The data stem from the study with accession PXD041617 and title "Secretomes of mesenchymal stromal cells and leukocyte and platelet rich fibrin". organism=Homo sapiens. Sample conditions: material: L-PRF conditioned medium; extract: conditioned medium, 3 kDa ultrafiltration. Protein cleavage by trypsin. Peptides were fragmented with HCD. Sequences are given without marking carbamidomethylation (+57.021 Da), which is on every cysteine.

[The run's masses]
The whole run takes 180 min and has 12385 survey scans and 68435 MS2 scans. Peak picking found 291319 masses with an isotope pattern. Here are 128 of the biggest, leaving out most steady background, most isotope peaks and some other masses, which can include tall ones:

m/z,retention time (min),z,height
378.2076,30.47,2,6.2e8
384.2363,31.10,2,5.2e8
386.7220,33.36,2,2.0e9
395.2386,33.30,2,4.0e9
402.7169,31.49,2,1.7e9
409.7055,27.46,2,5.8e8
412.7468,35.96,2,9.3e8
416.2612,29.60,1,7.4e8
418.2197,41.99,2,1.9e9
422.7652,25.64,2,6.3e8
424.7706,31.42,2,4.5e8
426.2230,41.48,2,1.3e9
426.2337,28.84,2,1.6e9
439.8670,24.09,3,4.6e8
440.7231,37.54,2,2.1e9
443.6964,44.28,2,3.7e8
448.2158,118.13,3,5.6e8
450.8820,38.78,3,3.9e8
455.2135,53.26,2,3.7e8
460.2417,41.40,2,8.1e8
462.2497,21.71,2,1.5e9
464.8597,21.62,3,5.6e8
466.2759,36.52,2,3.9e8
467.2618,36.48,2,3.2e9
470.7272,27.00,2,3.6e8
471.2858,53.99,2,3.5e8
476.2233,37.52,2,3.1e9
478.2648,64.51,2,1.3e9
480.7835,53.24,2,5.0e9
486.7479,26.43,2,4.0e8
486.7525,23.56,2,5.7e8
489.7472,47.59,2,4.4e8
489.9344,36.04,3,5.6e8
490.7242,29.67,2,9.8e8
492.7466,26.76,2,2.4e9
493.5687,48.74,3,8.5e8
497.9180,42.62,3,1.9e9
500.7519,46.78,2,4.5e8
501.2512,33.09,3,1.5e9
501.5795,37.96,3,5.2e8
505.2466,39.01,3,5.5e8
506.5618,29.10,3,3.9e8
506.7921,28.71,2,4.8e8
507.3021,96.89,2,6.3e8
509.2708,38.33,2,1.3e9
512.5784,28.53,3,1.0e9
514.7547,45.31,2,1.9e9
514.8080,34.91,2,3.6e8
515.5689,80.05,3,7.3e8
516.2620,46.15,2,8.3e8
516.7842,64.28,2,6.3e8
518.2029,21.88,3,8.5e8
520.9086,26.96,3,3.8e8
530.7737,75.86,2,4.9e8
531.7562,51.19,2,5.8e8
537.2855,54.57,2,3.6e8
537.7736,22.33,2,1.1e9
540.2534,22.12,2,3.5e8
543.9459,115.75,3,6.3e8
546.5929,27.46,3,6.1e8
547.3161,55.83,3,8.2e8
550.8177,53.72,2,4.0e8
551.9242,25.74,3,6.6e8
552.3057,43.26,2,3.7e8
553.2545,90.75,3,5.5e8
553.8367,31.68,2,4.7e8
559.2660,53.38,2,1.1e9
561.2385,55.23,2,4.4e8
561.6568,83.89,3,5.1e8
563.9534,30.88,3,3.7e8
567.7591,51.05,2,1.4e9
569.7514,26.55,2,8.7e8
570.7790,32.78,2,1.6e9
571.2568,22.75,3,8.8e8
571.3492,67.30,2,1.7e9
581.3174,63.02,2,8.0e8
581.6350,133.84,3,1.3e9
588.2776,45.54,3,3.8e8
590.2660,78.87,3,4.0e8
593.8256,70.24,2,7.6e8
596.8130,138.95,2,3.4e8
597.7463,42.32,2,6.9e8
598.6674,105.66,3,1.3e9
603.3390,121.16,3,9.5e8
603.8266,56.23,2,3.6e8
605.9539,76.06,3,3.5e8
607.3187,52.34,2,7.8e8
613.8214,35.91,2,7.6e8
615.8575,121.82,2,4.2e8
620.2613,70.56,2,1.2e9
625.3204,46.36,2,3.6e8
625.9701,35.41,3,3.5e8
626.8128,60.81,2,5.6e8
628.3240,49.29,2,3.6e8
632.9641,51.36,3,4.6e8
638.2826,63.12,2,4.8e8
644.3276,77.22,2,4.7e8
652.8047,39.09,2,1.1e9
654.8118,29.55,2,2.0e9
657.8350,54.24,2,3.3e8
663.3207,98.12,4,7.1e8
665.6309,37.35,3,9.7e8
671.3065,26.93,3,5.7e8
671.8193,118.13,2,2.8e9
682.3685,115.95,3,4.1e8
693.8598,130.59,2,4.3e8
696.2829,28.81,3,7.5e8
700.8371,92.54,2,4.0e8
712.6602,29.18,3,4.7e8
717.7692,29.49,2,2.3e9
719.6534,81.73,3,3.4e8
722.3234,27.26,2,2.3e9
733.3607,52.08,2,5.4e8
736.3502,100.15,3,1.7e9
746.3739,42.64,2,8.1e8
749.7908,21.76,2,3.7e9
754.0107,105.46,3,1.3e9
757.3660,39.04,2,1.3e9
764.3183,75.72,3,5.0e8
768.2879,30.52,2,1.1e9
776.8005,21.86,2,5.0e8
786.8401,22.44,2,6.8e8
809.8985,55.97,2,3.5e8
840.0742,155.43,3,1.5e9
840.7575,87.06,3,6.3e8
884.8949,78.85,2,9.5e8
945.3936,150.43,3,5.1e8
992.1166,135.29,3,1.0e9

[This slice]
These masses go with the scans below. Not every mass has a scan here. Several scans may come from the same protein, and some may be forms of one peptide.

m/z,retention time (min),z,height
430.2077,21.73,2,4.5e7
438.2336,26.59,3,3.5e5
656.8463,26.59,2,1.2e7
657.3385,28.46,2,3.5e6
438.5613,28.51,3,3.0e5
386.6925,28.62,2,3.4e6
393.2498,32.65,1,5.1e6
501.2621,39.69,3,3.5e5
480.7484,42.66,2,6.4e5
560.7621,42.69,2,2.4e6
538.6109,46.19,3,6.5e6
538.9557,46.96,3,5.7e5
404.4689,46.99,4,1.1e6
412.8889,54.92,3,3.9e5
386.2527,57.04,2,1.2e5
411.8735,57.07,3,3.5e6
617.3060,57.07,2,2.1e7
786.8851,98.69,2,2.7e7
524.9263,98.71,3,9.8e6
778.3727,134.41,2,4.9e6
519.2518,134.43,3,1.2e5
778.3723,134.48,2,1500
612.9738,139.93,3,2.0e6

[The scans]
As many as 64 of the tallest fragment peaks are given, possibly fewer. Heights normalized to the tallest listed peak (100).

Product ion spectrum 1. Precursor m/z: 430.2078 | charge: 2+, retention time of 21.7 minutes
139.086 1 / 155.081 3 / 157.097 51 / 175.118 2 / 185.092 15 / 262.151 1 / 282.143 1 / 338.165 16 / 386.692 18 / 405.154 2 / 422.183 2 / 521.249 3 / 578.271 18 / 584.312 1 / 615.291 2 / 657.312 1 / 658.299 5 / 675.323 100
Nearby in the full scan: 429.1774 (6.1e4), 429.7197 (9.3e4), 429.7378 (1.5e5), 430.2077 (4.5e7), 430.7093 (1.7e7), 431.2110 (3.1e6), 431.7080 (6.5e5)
Candidate: SPPGVCSR [99%]
Source protein: Alpha-2-antiplasmin (SERPINF2, P08697)
Ion assignments:
internal-PG 155.081
a2 157.097
y1 175.118
b2 185.092
y2 262.151
b3 282.143
y6++ 338.165
y7++ 386.692
y3-NH3 405.154
y3 422.183
y4 521.249
y5 578.271
y6-H2O 657.312
y6-NH3 658.299
y6 675.323

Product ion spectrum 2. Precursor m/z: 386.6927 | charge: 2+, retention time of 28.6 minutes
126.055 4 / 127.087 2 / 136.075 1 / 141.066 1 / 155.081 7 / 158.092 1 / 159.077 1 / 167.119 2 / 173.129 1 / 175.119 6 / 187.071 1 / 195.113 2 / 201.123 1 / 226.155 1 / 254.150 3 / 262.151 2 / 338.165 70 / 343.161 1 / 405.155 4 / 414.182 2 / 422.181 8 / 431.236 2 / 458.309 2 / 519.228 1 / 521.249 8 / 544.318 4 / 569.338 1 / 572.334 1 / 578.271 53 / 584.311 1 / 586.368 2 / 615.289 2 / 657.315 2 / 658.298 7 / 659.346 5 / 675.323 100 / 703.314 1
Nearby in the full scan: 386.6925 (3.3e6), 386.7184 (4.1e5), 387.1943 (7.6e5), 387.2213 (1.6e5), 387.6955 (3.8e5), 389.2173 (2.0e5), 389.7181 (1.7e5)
Compared with scan 1, this peptide measures about 87.03 Da lighter. The peaks in common include that scan's y1, y2, y3, y4, y5, y6 and y6++. Shifted by that mass: scan 1's b3 to 195.113 (b2 here).
Candidate: PPGVCSR [99%]
Source protein: Alpha-2-antiplasmin (SERPINF2, P08697)
Ion assignments:
internal-PG-CO 127.087
internal-PG 155.081
y1-NH3 158.092
a2 167.119
y1 175.119
b2 195.113
internal-PGV 254.150
y2 262.151
y6++ 338.165
y3-NH3 405.155
internal-PGVC 414.182
y3 422.181
y4 521.249
y5 578.271
y6-H2O 657.315
y6-NH3 658.298
y6 675.323

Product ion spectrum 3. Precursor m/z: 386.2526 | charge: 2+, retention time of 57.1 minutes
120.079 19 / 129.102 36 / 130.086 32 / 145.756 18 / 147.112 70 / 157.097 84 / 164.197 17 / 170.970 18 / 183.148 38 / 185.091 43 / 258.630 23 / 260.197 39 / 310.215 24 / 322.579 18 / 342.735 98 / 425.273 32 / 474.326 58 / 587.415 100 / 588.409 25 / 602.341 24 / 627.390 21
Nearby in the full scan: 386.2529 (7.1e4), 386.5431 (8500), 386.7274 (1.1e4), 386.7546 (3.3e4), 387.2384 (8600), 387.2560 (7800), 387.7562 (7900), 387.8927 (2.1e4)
Candidate: SPLTLLK [99%]
Source protein: Alpha-2-antiplasmin (SERPINF2, P08697)
Ion assignments:
y1-H2O 129.102
y1-NH3 130.086
y1 147.112
a2 157.097
b2 185.091
y2 260.197
y6++ 342.735
internal-PLTL 425.273
y4 474.326
y5 587.415

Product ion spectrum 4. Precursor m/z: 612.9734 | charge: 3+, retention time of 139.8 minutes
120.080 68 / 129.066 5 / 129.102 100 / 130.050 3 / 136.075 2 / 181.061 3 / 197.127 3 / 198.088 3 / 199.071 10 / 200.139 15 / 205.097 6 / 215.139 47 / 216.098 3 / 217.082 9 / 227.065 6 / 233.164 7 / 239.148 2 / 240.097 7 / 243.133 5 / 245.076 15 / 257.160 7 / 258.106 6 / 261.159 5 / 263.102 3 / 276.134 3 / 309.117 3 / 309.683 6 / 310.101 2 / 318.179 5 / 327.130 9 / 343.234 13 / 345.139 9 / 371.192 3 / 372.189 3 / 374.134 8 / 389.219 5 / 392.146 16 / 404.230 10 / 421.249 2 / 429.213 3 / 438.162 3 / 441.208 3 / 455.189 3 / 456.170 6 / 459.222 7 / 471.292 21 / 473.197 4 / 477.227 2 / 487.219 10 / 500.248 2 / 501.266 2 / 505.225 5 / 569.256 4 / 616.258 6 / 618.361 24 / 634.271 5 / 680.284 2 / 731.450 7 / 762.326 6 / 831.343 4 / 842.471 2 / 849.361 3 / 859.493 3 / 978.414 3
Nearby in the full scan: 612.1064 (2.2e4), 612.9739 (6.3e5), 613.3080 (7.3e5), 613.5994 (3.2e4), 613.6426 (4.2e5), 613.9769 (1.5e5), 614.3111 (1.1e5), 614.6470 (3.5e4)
Candidate: EDFLEQSEQLFGAKPV [99%]
Source protein: Alpha-2-antiplasmin (SERPINF2, P08697)
Ion assignments:
immonium F 120.080
internal-GA 129.066
y2-H2O 197.127
internal-QS-H2O 198.088
internal-AK 200.139
internal-FG 205.097
y2 215.139
internal-QS 216.098
a2 217.082
b2-H2O 227.065
internal-FL-CO 233.164
internal-EQ-H2O 240.097
internal-LE 243.133
b2 245.076
internal-GAK 257.160
internal-EQ 258.106
internal-FL 261.159
internal-DF 263.102
internal-FGA 276.134
y6++ 309.683
internal-LFG 318.179
internal-EQS-H2O 327.130
y3 343.234
internal-EQS 345.139
internal-LEQ 371.192
b3-H2O 374.134
internal-QLF 389.219
b3 392.146
internal-FGAK 404.230
y5 471.292
internal-QSEQ 473.197
b4-H2O 487.219
b4 505.225
b5-H2O 616.258
y6 618.361
b5 634.271
y7 731.450
b6 762.326
b7-H2O 831.343
y8-NH3 842.471
b7 849.361
y8 859.493
b8 978.414

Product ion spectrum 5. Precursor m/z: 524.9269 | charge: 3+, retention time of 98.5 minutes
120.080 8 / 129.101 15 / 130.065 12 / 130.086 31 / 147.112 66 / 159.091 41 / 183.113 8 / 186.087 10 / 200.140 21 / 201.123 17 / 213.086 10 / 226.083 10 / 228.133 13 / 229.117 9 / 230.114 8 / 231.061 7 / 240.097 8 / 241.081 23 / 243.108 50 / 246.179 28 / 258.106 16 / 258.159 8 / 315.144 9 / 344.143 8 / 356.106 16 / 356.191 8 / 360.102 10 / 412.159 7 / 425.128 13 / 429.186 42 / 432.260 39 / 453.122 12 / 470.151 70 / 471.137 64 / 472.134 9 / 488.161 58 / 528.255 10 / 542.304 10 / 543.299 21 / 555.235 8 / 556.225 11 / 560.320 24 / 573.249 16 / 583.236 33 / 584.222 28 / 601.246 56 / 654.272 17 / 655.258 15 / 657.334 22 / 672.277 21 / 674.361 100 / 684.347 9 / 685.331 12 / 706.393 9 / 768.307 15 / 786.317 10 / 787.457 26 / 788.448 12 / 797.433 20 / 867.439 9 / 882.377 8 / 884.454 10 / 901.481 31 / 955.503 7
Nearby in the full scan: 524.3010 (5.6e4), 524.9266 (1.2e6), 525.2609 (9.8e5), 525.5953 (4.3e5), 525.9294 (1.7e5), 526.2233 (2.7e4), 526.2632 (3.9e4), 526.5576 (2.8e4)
Candidate: QEDDLANINQWVK [99%]
Source protein: Alpha-2-antiplasmin (SERPINF2, P08697)
Ion assignments:
y1-H2O 129.101
y1-NH3 130.086
y1 147.112
immonium W 159.091
internal-AN 186.087
internal-NI-CO 200.140
internal-DL-CO 201.123
internal-NI 228.133
internal-DL 229.117
a2 230.114
internal-DD 231.061
b2-H2O 240.097
b2-NH3 241.081
internal-NQ 243.108
y2 246.179
b2 258.106
internal-QW 315.144
internal-DDL 344.143
b3-NH3 356.106
internal-INQ 356.191
internal-EDD 360.102
internal-NQW 429.186
y3 432.260
b4-H2O 470.151
b4-NH3 471.137
b4 488.161
internal-NQWV 528.255
y4-H2O 542.304
y9++ 543.299
y4 560.320
a5 573.249
b5-H2O 583.236
b5-NH3 584.222
b5 601.246
b6-H2O 654.272
b6-NH3 655.258
y5-NH3 657.334
b6 672.277
y5 674.361
b7-H2O 768.307
b7 786.317
y6 787.457
b8-NH3 882.377
y7-NH3 884.454
y7 901.481
y8-NH3 955.503

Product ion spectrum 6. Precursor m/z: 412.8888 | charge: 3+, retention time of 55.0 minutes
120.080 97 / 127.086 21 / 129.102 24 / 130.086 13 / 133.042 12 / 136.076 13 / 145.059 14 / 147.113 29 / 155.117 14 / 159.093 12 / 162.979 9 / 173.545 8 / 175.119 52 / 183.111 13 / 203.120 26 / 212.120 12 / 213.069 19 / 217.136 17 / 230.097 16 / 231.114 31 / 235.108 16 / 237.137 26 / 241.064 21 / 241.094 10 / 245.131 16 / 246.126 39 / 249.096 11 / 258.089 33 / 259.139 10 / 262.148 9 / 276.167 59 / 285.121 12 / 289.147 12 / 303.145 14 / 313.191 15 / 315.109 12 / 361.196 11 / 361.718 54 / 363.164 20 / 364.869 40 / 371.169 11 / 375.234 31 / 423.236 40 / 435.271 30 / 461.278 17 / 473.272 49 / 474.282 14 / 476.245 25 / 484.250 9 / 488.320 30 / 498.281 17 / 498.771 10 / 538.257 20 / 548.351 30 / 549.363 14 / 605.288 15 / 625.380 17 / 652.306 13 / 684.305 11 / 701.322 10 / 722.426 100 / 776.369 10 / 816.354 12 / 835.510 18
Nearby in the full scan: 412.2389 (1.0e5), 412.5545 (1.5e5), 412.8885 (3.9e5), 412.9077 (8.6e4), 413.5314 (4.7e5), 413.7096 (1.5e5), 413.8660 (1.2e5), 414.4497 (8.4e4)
Candidate: SGPCLPHLLSR [99%]
Source protein: Alpha-2-antiplasmin (SERPINF2, P08697)
Ion assignments:
immonium C(cam) 133.042
b2 145.059
y1 175.119
y2 262.148
y5++ 313.191
internal-GPC 315.109
y6++ 361.718
y9+++ 364.869
y3 375.234
y4 488.320
y8++ 498.281
internal-PCLPH 605.288
y5 625.380
y6 722.426
y7 835.510

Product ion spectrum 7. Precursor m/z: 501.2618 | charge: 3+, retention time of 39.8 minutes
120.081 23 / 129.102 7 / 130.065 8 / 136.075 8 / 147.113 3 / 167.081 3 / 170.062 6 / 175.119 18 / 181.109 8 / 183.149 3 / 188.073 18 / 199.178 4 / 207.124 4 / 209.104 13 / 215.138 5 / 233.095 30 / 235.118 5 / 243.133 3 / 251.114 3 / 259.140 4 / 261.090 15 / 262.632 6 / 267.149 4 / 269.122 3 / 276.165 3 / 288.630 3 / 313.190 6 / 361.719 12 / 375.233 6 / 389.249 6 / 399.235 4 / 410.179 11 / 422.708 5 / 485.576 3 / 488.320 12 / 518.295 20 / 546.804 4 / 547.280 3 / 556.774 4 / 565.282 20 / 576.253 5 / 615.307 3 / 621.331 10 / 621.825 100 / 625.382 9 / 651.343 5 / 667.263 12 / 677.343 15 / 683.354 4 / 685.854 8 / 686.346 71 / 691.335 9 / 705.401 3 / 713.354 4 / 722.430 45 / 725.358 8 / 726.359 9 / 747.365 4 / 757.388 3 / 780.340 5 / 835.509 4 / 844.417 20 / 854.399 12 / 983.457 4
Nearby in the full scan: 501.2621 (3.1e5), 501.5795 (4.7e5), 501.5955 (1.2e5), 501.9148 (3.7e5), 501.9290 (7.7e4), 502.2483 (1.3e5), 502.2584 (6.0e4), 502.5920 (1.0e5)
Compared with scan 6, the neutral mass is about 265.12 Da heavier. Shared peaks include that scan's y1, y3, y4, y5, y5++, y6, y6++ and y7. Shifted by that mass: that scan's b2 to 410.179 (b5 here).
Candidate: HAGSGPCLPHLLSR [99%]
Source protein: Alpha-2-antiplasmin (SERPINF2, P08697)
Ion assignments:
y1 175.119
a2 181.109
b2 209.104
y5++ 313.190
y6++ 361.719
y3 375.233
b5 410.179
y4 488.320
y9++ 546.804
y5 625.382
b7 667.263
y6-NH3 705.401
y6 722.430
b8 780.340
y7 835.509

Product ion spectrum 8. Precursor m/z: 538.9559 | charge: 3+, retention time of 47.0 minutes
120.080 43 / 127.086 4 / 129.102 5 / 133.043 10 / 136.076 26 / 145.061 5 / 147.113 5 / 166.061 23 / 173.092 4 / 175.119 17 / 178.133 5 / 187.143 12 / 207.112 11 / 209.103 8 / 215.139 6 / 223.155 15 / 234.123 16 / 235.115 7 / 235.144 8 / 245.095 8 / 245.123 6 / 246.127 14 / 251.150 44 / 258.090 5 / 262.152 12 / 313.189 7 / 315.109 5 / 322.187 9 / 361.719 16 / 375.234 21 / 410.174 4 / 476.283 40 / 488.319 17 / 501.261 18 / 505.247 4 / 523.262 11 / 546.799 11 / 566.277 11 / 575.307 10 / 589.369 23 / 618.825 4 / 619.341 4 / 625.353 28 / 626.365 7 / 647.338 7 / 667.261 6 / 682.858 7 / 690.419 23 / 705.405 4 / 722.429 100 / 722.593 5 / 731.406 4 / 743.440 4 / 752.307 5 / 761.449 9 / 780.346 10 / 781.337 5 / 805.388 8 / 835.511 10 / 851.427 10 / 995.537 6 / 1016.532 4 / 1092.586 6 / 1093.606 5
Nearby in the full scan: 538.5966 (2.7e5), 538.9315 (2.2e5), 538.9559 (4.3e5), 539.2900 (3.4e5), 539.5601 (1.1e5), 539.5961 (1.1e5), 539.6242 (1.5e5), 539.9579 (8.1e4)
Against scan 7, this peptide measures about 113.08 Da heavier. Recurring here: that scan's y1, y3, y4, y5++, y6, y6++, y7 and y9++. Shifted by that mass: that scan's b2 to 322.187 (b3 here), b5 to 523.262 (b6 here), b7 to 780.346 (b8 here).
Candidate: LHAGSGPCLPHLLSR [99%]
Source protein: Alpha-2-antiplasmin (SERPINF2, P08697)
Ion assignments:
immonium C(cam) 133.043
internal-GS 145.061
y1 175.119
internal-HA 209.103
a2 223.155
y2-NH3 245.123
b2 251.150
internal-PC 258.090
y2 262.152
y5++ 313.189
internal-GPC 315.109
b3 322.187
y6++ 361.719
y3 375.234
y4 488.319
y14+++ 501.261
b6-H2O 505.247
b6 523.262
y9++ 546.799
y10++ 575.307
y11++ 618.825
y12++ 647.338
y13++ 682.858
y6-NH3 705.405
y6 722.429
b8 780.346
y7 835.511
y8 995.537
y9 1092.586

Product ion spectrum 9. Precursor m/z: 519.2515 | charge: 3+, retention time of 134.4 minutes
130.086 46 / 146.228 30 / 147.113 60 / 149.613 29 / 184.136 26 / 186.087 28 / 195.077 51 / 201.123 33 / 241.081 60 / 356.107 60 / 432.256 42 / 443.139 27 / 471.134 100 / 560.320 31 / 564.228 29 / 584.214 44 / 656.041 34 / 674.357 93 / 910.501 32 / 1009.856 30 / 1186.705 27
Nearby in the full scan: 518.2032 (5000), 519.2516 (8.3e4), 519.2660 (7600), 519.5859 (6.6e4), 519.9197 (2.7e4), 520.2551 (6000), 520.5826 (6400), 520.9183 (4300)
Against scan 5, this peptide measures about 17.03 Da lighter. Recurring here: that scan's y1, y3, y4 and y5. Shifted by that mass: scan 5's b2 to 241.081, b4 to 471.134, b5 to 584.214.
Candidate: [Gln->pyro-Glu]-QEDDLANINQWVK [99%]
Source protein: Alpha-2-antiplasmin (SERPINF2, P08697)
Ion assignments:
y1-NH3 130.086
y1 147.113
internal-AN 186.087
b2 241.081
b3 356.107
y3 432.256
a4 443.139
b4 471.134
y4 560.320
b5 584.214
y5 674.357

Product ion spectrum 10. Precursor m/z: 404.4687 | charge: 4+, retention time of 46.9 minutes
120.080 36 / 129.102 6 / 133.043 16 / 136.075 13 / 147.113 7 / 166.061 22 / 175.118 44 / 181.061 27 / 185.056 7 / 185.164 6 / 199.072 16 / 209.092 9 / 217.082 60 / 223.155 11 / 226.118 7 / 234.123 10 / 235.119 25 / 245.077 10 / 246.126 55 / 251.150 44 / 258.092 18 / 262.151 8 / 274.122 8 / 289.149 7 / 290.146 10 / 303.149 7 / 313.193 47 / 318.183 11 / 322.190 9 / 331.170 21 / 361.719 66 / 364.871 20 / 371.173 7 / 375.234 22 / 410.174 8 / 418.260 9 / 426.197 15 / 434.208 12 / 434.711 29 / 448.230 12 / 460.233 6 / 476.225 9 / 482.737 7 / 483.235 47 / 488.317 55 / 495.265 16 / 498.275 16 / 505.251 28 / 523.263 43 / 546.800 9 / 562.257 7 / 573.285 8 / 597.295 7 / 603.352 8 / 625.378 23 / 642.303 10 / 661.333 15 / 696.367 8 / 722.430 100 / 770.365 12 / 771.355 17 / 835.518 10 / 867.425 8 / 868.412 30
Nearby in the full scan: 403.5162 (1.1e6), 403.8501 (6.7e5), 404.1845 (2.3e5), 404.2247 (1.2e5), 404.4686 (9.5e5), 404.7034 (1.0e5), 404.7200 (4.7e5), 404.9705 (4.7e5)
The same neutral mass as scan 8, at another charge and at about the same time. Shared peaks include that scan's y2, y3, y4, y5++, y6, y6++, y7 and y9++.
Candidate: LHAGSGPCLPHLLSR [99%]
Source protein: Alpha-2-antiplasmin (SERPINF2, P08697)
Ion assignments:
immonium C(cam) 133.043
y1 175.118
a2 223.155
internal-PH 235.119
internal-CL-CO 246.126
b2 251.150
internal-PC 258.092
y2 262.151
internal-CL 274.122
y5++ 313.193
b3 322.190
y6++ 361.719
y9+++ 364.871
internal-PCL 371.173
y3 375.234
y7++ 418.260
b5-H2O 448.230
y4 488.317
a6 495.265
y8++ 498.275
b6-H2O 505.251
b6 523.263
y9++ 546.800
y5 625.378
y6 722.430
y7 835.518

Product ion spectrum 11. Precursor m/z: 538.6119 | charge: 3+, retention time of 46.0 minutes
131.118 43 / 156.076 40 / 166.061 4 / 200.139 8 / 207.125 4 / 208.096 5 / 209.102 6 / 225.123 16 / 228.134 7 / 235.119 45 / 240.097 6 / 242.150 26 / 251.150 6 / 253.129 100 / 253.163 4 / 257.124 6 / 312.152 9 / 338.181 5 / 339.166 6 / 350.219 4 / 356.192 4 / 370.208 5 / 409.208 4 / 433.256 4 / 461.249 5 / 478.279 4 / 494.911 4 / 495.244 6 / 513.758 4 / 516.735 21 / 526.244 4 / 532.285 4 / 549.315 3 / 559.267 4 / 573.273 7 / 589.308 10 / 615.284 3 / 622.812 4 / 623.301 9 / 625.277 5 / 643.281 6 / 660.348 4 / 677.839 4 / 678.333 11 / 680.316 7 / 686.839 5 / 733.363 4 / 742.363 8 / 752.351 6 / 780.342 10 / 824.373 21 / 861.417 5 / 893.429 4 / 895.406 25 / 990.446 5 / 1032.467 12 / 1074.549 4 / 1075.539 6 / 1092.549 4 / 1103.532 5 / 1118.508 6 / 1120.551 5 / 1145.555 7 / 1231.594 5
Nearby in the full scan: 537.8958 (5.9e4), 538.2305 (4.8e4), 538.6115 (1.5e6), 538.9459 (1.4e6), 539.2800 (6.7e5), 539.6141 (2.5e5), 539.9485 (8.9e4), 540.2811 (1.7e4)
Candidate: LQQVLHAGSGPCLPH [99%]
Source protein: Alpha-2-antiplasmin (SERPINF2, P08697)
Ion assignments:
y1 156.076
internal-QV-CO 200.139
internal-HA 209.102
b2-NH3 225.123
internal-QV 228.134
y2-H2O 235.119
b2 242.150
internal-LH 251.150
y2 253.129
internal-QQ 257.124
y5++ 312.152
internal-VLH 350.219
internal-QQV 356.192
b3 370.208
internal-QVLH 478.279
y10++ 516.735
y4 526.244
y11++ 573.273
y12++ 622.812
y5 623.301
y13-H2O++ 677.839
y13-NH3++ 678.333
y6 680.316
y13++ 686.839
y14-NH3++ 742.363
y8 824.373
y9 895.406
y10 1032.467
y11 1145.555
b12-NH3 1231.594

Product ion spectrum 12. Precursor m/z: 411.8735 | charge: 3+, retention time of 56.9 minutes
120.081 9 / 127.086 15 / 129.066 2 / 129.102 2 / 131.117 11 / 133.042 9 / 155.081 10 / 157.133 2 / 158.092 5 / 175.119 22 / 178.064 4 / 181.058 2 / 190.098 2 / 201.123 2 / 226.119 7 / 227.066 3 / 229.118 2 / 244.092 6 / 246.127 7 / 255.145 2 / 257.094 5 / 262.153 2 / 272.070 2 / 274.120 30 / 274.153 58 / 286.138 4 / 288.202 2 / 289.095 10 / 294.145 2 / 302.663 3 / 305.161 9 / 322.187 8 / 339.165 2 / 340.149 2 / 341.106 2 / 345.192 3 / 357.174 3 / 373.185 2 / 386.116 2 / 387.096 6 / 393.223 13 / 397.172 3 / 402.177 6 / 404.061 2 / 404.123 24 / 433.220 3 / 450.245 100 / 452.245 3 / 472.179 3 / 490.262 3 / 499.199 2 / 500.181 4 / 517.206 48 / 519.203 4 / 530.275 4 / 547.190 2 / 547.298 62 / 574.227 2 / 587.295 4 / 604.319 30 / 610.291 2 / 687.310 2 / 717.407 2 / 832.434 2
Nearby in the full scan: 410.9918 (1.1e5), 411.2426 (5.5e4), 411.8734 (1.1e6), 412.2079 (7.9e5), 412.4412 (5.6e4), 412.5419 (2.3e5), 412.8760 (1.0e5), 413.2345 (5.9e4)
Candidate: LCQDLGPGAFR [99%]
Source protein: Alpha-2-antiplasmin (SERPINF2, P08697)
Ion assignments:
immonium F 120.081
internal-GP-CO 127.086
internal-GA 129.066
immonium C(cam) 133.042
internal-GP 155.081
y1-NH3 158.092
y1 175.119
internal-DL-CO 201.123
internal-PGA 226.119
internal-DL 229.118
internal-QD 244.092
a2 246.127
b2 274.120
y5++ 274.153
internal-DLG 286.138
internal-CQ 289.095
y6++ 302.663
y2-NH3 305.161
y2 322.187
internal-QDL 357.174
internal-PGAF 373.185
y3 393.223
b3 402.177
internal-CQD 404.123
y4-NH3 433.220
y4 450.245
b4-H2O 499.199
b4-NH3 500.181
b4 517.206
y5-NH3 530.275
y5 547.298
y6-NH3 587.295
y6 604.319
b6 687.310
y7 717.407
y8 832.434

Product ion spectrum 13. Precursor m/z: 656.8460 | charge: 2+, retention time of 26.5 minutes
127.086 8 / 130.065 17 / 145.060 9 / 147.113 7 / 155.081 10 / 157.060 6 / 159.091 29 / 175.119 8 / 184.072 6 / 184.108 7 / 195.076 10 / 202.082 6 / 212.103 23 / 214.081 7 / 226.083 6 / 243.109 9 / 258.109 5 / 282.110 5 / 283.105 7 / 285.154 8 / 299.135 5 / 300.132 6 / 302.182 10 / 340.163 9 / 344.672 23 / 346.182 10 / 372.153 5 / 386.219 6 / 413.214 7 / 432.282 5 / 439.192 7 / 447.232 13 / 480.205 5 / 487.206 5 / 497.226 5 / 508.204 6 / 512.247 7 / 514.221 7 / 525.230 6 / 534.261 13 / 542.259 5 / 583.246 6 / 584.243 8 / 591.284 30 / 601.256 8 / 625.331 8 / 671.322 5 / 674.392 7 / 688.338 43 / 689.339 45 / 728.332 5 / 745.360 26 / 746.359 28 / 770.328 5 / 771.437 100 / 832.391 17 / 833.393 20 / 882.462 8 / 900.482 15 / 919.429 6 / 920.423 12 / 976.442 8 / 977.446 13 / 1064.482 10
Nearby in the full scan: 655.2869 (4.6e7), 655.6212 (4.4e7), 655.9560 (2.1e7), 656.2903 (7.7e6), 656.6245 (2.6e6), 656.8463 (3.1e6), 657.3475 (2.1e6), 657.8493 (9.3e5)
Candidate: LGNQEPGGQTALK [99%]
Source protein: Alpha-2-antiplasmin (SERPINF2, P08697)
Ion assignments:
y1 147.113
internal-GGQ 243.109
b3 285.154
internal-GNQ 300.132
internal-PGGQ 340.163
internal-NQE 372.153
y8++ 386.219
b4 413.214
y4 432.282
internal-PGGQTA 512.247
b5-NH3 525.230
b5 542.259
y7 674.392
y8 771.437
y9-H2O 882.462
y9 900.482
Probably mixed in: NPSSAGSWNSGSSGPGSTGNR/3 at m/z 655.29, with y1 175.119, b2 212.103, b3 299.135, y3 346.182, y4 447.232, y5 534.261, y6 591.284, b7 601.256, y7 688.338, y8 745.360, y9 832.391, y10 919.429, y11 976.442

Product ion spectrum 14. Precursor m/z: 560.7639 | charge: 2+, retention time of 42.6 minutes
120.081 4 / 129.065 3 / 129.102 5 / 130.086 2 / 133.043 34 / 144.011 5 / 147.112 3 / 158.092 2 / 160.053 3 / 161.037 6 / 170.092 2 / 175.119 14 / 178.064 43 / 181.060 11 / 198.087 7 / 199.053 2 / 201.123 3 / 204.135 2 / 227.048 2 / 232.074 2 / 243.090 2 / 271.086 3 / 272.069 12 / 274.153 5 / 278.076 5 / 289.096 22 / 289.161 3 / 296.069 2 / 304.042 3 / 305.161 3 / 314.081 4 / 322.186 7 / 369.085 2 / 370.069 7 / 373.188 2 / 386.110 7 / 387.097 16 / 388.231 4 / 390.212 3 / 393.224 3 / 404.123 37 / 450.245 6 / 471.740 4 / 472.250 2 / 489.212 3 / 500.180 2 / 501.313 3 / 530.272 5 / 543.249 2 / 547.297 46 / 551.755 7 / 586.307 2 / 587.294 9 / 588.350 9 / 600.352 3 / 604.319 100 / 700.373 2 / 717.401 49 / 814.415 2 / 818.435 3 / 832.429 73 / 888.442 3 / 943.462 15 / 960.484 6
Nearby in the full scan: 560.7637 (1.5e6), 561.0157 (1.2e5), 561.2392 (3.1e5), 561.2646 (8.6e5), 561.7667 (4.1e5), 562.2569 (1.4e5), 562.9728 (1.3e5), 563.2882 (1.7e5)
Relative to scan 12, the neutral mass is about 113.09 Da lighter. Shared peaks include that scan's y2, y3, y4, y5, y5++, y6, y7 and y8. Shifted by that mass: scan 12's b3 to 289.096 (b2 here), b4 to 404.123 (b3 here).
Candidate: CQDLGPGAFR [99%]
Source protein: Alpha-2-antiplasmin (SERPINF2, P08697)
Ion assignments:
immonium F 120.081
internal-GA 129.065
a1 133.043
y1-NH3 158.092
y1 175.119
b2-H2O 271.086
b2-NH3 272.069
y5++ 274.153
b2 289.096
y2-NH3 305.161
y2 322.186
internal-PGAF 373.188
b3-H2O 386.110
b3-NH3 387.097
y3 393.224
b3 404.123
y4 450.245
y9-H2O++ 471.740
b4-NH3 500.180
y5-NH3 530.272
y5 547.297
p-H2O++ 551.755
y6-NH3 587.294
y6 604.319
y7-NH3 700.373
y7 717.401
y8-H2O 814.415
y8 832.429
y9-NH3 943.462
y9 960.484

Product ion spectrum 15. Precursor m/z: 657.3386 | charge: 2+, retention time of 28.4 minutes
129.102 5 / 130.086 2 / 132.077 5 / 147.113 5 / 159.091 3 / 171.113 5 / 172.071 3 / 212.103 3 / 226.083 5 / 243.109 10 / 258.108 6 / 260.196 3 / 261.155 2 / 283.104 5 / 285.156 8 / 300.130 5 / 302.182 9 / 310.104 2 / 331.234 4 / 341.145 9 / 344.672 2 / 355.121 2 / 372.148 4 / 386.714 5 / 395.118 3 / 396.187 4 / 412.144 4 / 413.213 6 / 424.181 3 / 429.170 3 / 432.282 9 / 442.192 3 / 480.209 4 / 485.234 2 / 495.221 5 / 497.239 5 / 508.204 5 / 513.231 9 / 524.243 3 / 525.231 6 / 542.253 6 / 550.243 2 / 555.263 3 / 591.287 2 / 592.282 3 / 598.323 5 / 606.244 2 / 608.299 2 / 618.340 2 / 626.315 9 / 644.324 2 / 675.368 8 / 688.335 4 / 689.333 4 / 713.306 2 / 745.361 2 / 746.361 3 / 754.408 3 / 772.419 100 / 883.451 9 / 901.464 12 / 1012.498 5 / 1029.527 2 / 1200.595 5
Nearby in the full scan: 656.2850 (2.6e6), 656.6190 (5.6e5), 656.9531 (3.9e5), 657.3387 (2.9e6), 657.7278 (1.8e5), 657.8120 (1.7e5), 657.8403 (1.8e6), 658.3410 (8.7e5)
Compared with scan 13, this peptide measures about 0.99 Da heavier. Recurring here: that scan's b3, b4, b5, y1 and y4. Shifted by that mass, divided by the ion's charge: that scan's y7 to 675.368, y8 to 772.419, y8++ to 386.714, y9 to 901.464.
Candidate: LGNQEPGGQ[Deamidated]TALK [95%]
Source protein: Alpha-2-antiplasmin (SERPINF2, P08697)
Ion assignments:
y1-H2O 129.102
y1-NH3 130.086
y1 147.113
b2 171.113
internal-GN 172.071
internal-PGG 212.103
internal-NQ 243.109
internal-QE 258.108
y2 260.196
b3 285.156
internal-GNQ 300.130
y3 331.234
internal-EPGG 341.145
y8++ 386.714
b4-NH3 396.187
b4 413.213
internal-GNQE 429.170
y4 432.282
internal-PGGQ[Deamidated]T 442.192
internal-PGGQ[Deamidated]TA 513.231
b5-H2O 524.243
b5-NH3 525.231
b5 542.253
y12-NH3++ 592.282
y6 618.340
y7 675.368
y8-H2O 754.408
y8 772.419
y9-H2O 883.451
y9 901.464
y10-NH3 1012.498
y10 1029.527
y12 1200.595

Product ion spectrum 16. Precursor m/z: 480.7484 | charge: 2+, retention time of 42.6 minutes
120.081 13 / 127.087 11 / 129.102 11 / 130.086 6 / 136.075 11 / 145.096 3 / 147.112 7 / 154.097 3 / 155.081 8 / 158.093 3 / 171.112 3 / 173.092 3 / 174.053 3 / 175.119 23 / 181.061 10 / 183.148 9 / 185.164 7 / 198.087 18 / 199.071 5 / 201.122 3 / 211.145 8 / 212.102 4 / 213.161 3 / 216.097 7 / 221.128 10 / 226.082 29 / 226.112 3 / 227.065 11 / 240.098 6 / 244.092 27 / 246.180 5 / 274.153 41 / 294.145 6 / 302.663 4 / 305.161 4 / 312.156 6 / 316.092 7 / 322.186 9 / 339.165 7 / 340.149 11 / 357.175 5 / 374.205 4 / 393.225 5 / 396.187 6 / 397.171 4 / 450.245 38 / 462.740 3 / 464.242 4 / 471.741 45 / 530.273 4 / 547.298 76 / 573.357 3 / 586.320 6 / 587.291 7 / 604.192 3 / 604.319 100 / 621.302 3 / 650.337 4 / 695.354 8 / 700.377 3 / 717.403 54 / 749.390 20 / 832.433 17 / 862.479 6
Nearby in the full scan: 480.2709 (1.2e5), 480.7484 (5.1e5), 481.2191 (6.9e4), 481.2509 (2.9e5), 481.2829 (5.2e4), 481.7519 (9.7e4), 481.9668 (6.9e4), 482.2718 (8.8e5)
Against scan 14, this peptide measures about 160.03 Da lighter. Recurring here: scan 14's y2, y3, y4, y5, y5++, y6, y7 and y8. Moved by the same mass: that scan's b3 to 244.092 (b2 here).
Candidate: QDLGPGAFR [99%]
Source protein: Alpha-2-antiplasmin (SERPINF2, P08697)
Ion assignments:
immonium F 120.081
internal-GP-CO 127.087
internal-GP 155.081
y1-NH3 158.093
internal-LG 171.112
y1 175.119
internal-GPG 212.102
a2 216.097
b2-H2O 226.082
b2-NH3 227.065
b2 244.092
y5++ 274.153
y6-NH3++ 294.145
y6++ 302.663
y2-NH3 305.161
y2 322.186
b3-H2O 339.165
b3-NH3 340.149
b3 357.175
y3 393.225
b4-H2O 396.187
b4-NH3 397.171
y4 450.245
p-H2O++ 471.741
y5-NH3 530.273
y5 547.298
y6-NH3 587.291
y6 604.319
b7-H2O 621.302
y7-NH3 700.377
y7 717.403
y8 832.433

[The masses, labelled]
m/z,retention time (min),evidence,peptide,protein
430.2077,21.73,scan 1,SPPGVCSR,SERPINF2
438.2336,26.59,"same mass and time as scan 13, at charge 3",LGNQEPGGQTALK,SERPINF2
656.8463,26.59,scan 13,LGNQEPGGQTALK,SERPINF2
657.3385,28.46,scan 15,LGNQEPGGQ[Deamidated]TALK,SERPINF2
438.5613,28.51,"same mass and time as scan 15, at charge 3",LGNQEPGGQ[Deamidated]TALK,SERPINF2
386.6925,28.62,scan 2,PPGVCSR,SERPINF2
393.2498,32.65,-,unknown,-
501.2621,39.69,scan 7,HAGSGPCLPHLLSR,SERPINF2
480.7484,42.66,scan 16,QDLGPGAFR,SERPINF2
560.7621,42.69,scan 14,CQDLGPGAFR,SERPINF2
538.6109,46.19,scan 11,LQQVLHAGSGPCLPH,SERPINF2
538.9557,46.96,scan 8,LHAGSGPCLPHLLSR,SERPINF2
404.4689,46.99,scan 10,LHAGSGPCLPHLLSR,SERPINF2
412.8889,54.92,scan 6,SGPCLPHLLSR,SERPINF2
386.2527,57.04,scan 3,SPLTLLK,SERPINF2
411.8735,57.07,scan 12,LCQDLGPGAFR,SERPINF2
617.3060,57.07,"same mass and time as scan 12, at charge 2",LCQDLGPGAFR,SERPINF2
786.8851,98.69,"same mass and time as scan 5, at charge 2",QEDDLANINQWVK,SERPINF2
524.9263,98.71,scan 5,QEDDLANINQWVK,SERPINF2
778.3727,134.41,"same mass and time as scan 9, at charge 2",[Gln->pyro-Glu]-QEDDLANINQWVK,SERPINF2
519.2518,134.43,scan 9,[Gln->pyro-Glu]-QEDDLANINQWVK,SERPINF2
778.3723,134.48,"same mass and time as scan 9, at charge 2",[Gln->pyro-Glu]-QEDDLANINQWVK,SERPINF2
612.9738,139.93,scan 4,EDFLEQSEQLFGAKPV,SERPINF2

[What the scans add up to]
- Scans 1, 2, 3, 4, 5, 6, 7, 8, 9, 10, 11, 12, 13, 14, 15 and 16: 13 peptides of Alpha-2-antiplasmin (SERPINF2, P08697). These scans cover residues 45-72, 132-161, 176-191 and 197-209 of its 491 residues.